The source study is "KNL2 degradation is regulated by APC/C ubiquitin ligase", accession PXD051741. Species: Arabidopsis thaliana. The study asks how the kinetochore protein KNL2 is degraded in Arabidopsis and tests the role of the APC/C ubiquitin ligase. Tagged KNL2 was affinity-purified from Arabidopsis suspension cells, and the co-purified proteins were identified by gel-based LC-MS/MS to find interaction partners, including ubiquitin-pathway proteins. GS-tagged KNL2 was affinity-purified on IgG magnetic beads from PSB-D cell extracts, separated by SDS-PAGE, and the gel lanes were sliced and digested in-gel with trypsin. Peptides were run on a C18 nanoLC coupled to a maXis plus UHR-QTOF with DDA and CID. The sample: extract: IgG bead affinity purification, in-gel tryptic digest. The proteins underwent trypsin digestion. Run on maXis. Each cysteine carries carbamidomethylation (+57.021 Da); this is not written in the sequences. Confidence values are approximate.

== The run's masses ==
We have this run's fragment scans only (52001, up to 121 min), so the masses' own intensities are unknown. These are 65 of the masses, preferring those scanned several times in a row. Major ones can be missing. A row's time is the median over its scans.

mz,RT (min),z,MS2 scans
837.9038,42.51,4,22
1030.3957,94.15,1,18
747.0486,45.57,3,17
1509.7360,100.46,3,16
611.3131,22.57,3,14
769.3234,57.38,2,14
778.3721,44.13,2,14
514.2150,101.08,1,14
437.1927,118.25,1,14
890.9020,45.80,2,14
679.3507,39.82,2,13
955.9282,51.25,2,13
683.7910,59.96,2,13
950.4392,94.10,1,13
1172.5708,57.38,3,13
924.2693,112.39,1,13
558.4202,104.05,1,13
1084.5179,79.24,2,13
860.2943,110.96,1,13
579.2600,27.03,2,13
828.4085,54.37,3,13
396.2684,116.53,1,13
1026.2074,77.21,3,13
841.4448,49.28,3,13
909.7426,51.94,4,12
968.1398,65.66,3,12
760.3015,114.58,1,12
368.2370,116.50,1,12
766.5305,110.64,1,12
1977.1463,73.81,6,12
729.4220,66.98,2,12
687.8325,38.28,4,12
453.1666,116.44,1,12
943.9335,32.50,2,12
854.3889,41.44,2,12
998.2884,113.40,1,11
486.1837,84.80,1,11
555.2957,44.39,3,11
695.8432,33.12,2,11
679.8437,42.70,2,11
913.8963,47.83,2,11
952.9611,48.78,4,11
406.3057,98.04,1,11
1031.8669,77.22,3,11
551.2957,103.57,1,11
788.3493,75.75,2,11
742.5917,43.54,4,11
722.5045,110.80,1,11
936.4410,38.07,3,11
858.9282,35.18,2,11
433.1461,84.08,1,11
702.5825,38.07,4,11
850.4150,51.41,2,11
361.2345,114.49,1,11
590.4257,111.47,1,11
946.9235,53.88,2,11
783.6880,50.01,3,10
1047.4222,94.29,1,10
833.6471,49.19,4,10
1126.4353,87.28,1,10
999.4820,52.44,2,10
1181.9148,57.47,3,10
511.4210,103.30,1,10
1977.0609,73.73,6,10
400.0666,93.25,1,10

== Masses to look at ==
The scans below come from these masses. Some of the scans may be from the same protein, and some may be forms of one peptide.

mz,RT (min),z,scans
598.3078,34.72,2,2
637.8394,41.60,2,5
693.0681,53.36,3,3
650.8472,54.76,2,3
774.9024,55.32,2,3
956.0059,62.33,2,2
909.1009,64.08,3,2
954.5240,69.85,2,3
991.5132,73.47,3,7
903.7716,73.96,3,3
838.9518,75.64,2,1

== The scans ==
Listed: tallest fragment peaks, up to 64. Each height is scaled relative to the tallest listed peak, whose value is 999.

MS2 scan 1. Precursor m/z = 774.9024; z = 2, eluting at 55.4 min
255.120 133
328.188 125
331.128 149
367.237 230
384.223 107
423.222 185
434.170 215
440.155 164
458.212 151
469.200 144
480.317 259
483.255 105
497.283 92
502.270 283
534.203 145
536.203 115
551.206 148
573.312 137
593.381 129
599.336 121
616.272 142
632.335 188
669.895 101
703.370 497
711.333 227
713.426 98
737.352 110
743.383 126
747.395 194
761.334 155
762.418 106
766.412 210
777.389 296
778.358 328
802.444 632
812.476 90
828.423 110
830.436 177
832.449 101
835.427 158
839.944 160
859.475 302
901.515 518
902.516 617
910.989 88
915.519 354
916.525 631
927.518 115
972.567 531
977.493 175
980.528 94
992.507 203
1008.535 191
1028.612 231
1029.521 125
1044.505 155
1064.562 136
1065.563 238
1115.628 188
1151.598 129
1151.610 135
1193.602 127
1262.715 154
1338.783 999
Matched peaks: 632.335 (y6), 703.370 (y7 +A), 802.444 (y8 +V), 915.519 (y9 +L), 1028.612 (y10 +I), 1115.628 (y11 +S), 1262.715 (y12 +F), 434.170 (b4), 616.272 (b6-H2O), 828.423 (b8-H2O)
Assignment: DGNFSILVATDVAAR 0.99

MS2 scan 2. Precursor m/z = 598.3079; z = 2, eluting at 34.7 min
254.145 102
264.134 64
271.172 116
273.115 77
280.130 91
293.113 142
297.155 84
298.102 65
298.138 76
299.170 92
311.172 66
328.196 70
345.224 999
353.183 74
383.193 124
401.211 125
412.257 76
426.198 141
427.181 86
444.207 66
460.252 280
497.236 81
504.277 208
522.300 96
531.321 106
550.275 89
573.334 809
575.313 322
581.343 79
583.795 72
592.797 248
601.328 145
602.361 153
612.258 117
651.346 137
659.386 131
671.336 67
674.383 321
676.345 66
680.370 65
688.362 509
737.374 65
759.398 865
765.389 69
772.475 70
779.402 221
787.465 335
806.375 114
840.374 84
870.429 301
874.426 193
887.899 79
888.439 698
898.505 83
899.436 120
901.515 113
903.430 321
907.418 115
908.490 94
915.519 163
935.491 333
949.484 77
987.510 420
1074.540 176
Matched peaks: 522.300 (y4), 779.402 (y6 +EQ), 935.491 (y8 +GV), 271.172 (y2-NH3)
Assignment: YPGVEQYAIR 0.90

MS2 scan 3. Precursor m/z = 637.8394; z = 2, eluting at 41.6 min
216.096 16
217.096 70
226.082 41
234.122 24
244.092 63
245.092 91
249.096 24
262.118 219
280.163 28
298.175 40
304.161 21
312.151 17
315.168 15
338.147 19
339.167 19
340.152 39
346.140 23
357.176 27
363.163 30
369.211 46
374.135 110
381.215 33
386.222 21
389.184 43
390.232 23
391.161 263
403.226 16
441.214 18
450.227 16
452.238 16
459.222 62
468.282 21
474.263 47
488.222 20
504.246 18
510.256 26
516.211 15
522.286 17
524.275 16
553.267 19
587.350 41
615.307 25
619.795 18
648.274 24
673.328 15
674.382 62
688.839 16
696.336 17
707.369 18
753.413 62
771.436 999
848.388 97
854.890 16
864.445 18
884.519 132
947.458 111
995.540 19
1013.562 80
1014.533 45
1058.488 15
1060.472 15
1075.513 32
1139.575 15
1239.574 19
Matched peaks: 304.161 (y2 +ER), 403.226 (y3 +V), 474.263 (y4 +A), 587.350 (y5 +I), 674.382 (y6 +S), 771.436 (y7 +P), 386.222 (y7++), 884.519 (y8 +L), 1013.562 (y9 +E), 262.118 (b2 +FN), 391.161 (b3 +E), 504.246 (b4 +L), 245.092 (b2-NH3), 374.135 (b3-NH3), 234.122 (a2), 363.163 (a3), 216.096 (NE-CO internal), 226.082 (NE-H2O internal), 244.092 (NE internal), 280.163 (LPS-H2O internal), 298.175 (LPS internal), 339.167 (NEL-H2O internal), 357.176 (NEL internal), 369.211 (PSIA internal), 468.282 (PSIAV internal)
Assignment: FNELPSIAVER 0.99

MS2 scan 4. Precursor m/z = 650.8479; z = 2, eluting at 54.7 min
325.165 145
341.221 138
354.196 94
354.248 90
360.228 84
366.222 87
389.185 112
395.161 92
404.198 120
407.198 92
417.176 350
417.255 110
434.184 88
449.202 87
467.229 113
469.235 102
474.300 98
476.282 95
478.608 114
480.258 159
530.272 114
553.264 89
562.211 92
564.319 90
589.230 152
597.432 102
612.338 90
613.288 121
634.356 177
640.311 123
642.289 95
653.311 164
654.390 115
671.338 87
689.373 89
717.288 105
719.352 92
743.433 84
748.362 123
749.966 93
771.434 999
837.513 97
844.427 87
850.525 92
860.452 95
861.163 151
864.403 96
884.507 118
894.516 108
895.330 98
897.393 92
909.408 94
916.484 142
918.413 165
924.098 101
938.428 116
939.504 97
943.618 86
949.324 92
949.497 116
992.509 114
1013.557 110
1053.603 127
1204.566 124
Matched peaks: 771.434 (y7), 884.507 (y8 +L), 1013.557 (y9 +E), 417.176 (b3 +[Delta:H(2)C(2)]-FNE), 389.185 (a3)
Assignment: [Delta:H(2)C(2)]-FNELPSIAVER 0.40; or other 0.60

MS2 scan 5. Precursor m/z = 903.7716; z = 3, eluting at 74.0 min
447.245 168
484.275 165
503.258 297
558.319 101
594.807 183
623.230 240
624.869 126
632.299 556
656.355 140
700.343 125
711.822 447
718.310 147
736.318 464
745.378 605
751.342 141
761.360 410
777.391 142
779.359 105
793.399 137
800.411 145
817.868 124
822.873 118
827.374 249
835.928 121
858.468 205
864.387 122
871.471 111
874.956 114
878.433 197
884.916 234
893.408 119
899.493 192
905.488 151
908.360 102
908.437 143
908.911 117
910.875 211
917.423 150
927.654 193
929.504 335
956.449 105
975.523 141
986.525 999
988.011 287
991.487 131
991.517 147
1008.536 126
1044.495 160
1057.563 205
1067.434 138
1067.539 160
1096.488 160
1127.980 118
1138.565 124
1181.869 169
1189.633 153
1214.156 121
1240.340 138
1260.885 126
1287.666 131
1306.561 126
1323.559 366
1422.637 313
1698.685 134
Matched peaks: 503.258 (y4), 632.299 (y5 +E), 745.378 (y6 +L), 858.468 (y7 +L), 929.504 (y8 +A), 986.525 (y9 +G), 1057.563 (y10 +A), 594.807 (y11++ +M), 1287.666 (y12 +V), 623.230 (b5), 736.318 (b6 +I), 908.360 (b8 +GD), 1323.559 (b13), 1422.637 (b14 +V), 718.310 (b6-H2O), 484.275 (LLEQ internal)
Assignment: SQDYEIGDGTTGVVVMAGALLEQAER 0.99

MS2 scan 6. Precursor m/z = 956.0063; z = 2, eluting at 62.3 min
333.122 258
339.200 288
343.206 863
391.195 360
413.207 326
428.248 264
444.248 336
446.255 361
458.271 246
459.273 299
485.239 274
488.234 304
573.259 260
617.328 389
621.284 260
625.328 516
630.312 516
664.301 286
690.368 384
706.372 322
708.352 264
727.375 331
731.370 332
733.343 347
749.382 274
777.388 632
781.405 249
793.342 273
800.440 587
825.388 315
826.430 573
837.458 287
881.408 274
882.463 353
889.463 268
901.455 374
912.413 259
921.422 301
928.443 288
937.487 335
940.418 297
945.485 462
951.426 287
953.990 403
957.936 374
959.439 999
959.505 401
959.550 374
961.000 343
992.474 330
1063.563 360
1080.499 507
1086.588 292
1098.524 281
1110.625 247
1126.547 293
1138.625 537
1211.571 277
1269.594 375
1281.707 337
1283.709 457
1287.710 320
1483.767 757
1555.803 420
Matched peaks: 343.206 (y3 +PAR), 800.440 (y7), 1281.707 (y11), 1483.767 (y13 +SD), 428.248 (b5), 630.312 (b7 +SD), 826.430 (b9 +PV), 690.368 (y12-NH3++), 339.200 (b4-H2O)
Assignment: AATLASDPVWVMNVIPAR 0.70; or other 0.30

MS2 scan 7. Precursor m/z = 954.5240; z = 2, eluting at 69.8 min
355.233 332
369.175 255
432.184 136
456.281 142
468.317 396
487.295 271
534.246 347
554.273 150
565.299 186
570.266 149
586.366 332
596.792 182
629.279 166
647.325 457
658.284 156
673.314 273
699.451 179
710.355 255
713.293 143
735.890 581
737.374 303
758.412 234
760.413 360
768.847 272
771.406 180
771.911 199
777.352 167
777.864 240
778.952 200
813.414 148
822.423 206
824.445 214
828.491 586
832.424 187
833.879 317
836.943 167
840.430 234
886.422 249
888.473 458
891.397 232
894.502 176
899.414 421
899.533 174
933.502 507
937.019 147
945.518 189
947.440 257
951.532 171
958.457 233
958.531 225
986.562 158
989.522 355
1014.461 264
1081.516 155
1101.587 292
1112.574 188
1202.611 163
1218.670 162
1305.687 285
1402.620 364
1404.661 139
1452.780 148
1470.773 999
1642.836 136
Matched peaks: 565.299 (y5), 933.502 (y9), 1218.670 (y12 +ATL), 1452.780 (y14 +FS), 456.281 (b4), 958.531 (b9-NH3), 945.518 (p-H2O++)
Assignment: QTLLFSATLPSALAEFAK 0.90

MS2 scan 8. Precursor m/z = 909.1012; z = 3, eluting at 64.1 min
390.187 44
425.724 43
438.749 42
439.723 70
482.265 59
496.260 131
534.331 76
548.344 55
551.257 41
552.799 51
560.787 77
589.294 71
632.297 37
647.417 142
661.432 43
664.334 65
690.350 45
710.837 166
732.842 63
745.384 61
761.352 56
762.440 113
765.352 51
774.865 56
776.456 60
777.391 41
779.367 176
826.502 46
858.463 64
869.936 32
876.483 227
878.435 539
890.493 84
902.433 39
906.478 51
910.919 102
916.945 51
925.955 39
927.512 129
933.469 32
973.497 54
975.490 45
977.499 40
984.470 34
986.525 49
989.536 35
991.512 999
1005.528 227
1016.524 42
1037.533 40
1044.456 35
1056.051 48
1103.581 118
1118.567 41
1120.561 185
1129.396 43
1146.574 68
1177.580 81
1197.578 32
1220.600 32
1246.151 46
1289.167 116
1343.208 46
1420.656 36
Relative to scan 5, the neutral mass is about 15.99 Da heavier. Recurring here: scan 5's y5, y6, y7 and y9.
Matched peaks: 632.297 (y5), 745.384 (y6 +L), 858.463 (y7 +L), 986.525 (y9 +GA)
Assignment: SQDYEIGDGTTGVVVM[Oxidation]AGALLEQAER 0.60; or other 0.40

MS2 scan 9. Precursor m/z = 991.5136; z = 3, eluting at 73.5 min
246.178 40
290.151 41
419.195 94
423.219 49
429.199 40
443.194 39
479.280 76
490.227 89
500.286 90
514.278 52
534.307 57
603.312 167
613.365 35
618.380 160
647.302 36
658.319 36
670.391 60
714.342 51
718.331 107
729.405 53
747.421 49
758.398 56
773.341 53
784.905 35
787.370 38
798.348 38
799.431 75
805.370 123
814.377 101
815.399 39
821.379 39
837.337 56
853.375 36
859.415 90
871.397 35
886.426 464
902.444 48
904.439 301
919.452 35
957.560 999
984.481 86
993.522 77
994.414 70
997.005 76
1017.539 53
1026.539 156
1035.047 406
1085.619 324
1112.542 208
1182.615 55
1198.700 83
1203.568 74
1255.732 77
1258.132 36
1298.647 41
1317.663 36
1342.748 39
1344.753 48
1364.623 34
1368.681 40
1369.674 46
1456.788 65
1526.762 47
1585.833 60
Matched peaks: 246.178 (y2 +VK), 618.380 (y6), 747.421 (y7 +E), 957.560 (y9 +PI), 479.280 (y9++), 1085.619 (y10 +Q), 1198.700 (y11 +L), 1255.732 (y12 +G), 1342.748 (y13 +S), 1456.788 (y14 +N), 1585.833 (y15 +E), 1035.047 (y20++), 290.151 (b3 +AFA), 419.195 (b4 +E), 490.227 (b5 +A), 603.312 (b6 +L), 718.331 (b7 +D), 805.370 (b8 +S), 904.439 (b9 +V), 1203.568 (b12 +PMA), 729.405 (y7-H2O), 534.307 (y10-H2O++), 784.905 (y15-NH3++), 1026.539 (y20-NH3++), 787.370 (b8-H2O), 886.426 (b9-H2O), 1298.647 (b13-H2O), 1369.674 (b14-H2O), 429.199 (EALD internal)
Assignment: AFAEALDSVPMALAENSGLQPIETLSAVK 0.99

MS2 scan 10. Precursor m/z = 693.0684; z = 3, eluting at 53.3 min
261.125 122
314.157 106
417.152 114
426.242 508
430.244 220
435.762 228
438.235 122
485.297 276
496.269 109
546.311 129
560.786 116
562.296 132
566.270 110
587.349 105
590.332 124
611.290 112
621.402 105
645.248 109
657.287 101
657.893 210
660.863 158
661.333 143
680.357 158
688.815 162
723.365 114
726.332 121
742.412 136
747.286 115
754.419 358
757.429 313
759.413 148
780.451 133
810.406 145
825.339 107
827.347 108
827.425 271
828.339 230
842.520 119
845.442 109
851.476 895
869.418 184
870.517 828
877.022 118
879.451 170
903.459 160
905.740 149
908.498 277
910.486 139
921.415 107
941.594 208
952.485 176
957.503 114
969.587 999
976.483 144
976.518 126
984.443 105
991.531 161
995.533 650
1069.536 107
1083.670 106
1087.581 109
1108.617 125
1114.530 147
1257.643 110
Matched peaks: 430.244 (y3 +WPK), 754.419 (y6 +PVQ), 851.476 (y7 +P), 426.242 (y7++), 908.498 (y8 +G), 995.533 (y9 +S), 1108.617 (y10 +I), 742.412 (y13++ +YLV), 757.429 (b7), 870.517 (b8 +L), 435.762 (b8++), 969.587 (b9 +V), 485.297 (b9++), 842.520 (a8), 941.594 (a9)
Assignment: LLRPGGYLVISGPPVQWPK 0.99

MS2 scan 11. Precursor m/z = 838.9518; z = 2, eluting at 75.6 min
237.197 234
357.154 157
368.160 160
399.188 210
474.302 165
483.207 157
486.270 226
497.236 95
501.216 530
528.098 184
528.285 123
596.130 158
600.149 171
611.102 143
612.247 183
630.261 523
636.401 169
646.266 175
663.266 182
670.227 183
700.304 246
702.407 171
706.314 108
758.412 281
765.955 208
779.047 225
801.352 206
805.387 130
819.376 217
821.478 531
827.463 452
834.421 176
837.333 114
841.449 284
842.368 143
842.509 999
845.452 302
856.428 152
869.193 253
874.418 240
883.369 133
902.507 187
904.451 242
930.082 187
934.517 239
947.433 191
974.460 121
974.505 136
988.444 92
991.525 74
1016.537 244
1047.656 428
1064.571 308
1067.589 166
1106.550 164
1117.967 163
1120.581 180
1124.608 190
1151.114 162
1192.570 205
Matched peaks: 821.478 (y7), 1047.656 (y9 +LI), 501.216 (b4), 630.261 (b5 +E), 856.428 (b7 +LI), 483.207 (b4-H2O), 612.247 (b5-H2O)
Assignment: [Acetyl]-LEDTELIYGILIDK 0.40; or other 0.60

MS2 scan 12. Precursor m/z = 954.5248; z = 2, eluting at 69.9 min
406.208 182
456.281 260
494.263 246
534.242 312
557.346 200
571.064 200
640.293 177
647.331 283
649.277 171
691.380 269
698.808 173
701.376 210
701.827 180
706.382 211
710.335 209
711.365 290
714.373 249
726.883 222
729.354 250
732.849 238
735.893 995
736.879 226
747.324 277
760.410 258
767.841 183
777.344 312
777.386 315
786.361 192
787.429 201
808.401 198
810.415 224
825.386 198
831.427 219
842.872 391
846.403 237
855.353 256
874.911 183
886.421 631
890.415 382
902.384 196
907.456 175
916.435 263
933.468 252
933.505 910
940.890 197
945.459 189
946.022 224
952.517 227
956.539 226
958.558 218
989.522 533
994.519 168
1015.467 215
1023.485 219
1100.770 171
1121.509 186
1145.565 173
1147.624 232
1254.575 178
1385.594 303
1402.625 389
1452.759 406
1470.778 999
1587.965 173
The same precursor as scan 7 and at about the same time. The peaks in common include that scan's b4, y9 and y14.
Matched peaks: 494.263 (y4), 933.505 (y9), 1147.624 (y11 +TL), 1452.759 (y14 +FSA), 726.883 (y14++), 456.281 (b4), 946.022 (p-NH3++)
Assignment: QTLLFSATLPSALAEFAK 0.60; or other 0.40

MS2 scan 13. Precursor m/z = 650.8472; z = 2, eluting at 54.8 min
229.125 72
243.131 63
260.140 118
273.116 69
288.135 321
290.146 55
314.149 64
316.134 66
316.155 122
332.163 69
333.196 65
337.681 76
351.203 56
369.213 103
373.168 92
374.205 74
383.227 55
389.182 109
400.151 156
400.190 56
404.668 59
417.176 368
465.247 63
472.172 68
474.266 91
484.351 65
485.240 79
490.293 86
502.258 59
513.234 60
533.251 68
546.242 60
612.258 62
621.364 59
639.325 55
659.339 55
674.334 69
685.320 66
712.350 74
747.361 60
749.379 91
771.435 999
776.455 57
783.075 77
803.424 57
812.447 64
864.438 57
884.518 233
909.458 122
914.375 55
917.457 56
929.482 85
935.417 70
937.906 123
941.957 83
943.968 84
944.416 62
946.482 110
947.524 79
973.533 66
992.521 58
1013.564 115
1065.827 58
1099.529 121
Matched peaks: 474.266 (y4), 771.435 (y7 +PSI), 884.518 (y8 +L), 1013.564 (y9 +E), 288.135 (b2 +[Delta:H(2)C(2)]-FN), 417.176 (b3 +E), 400.151 (b3-NH3), 513.234 (b4-NH3), 260.140 (a2), 389.182 (a3), 369.213 (PSIA internal)
Assignment: [Delta:H(2)C(2)]-FNELPSIAVER 0.35; or other 0.65

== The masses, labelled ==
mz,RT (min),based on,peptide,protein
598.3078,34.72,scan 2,YPGVEQYAIR,CCT5
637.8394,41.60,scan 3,FNELPSIAVER,RH9
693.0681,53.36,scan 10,LLRPGGYLVISGPPVQWPK,QUA3
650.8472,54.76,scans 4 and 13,[Delta:H(2)C(2)]-FNELPSIAVER (only a guess),"RH9, if the peptide is right"
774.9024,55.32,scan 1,DGNFSILVATDVAAR,RH9
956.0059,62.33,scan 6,AATLASDPVWVMNVIPAR (uncertain),"QUA3, if the peptide is right"
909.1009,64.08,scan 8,SQDYEIGDGTTGVVVM[Oxidation]AGALLEQAER (uncertain),"CCT5, if the peptide is right"
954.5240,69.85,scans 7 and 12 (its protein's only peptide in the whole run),QTLLFSATLPSALAEFAK,RH29 (rests on one peptide)
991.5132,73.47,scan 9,AFAEALDSVPMALAENSGLQPIETLSAVK,CCT5
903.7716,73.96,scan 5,SQDYEIGDGTTGVVVMAGALLEQAER,CCT5
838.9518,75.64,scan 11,[Acetyl]-LEDTELIYGILIDK (only a guess),"CCT5, if the peptide is right"

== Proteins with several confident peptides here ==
- Scans 1 and 3: 2 peptides of DEAD-box ATP-dependent RNA helicase 9, mitochondrial (RH9, Q9LUW6). These scans cover residues 408-422 and 483-493 of its 610 residues. Scans 4 and 13 may belong here too.
- Scans 2, 5 and 9: 3 peptides of T-complex protein 1 subunit epsilon (CCT5, O04450). These scans cover residues 93-118 and 436-474 of its 535 residues. Scans 8 and 11 may belong here too.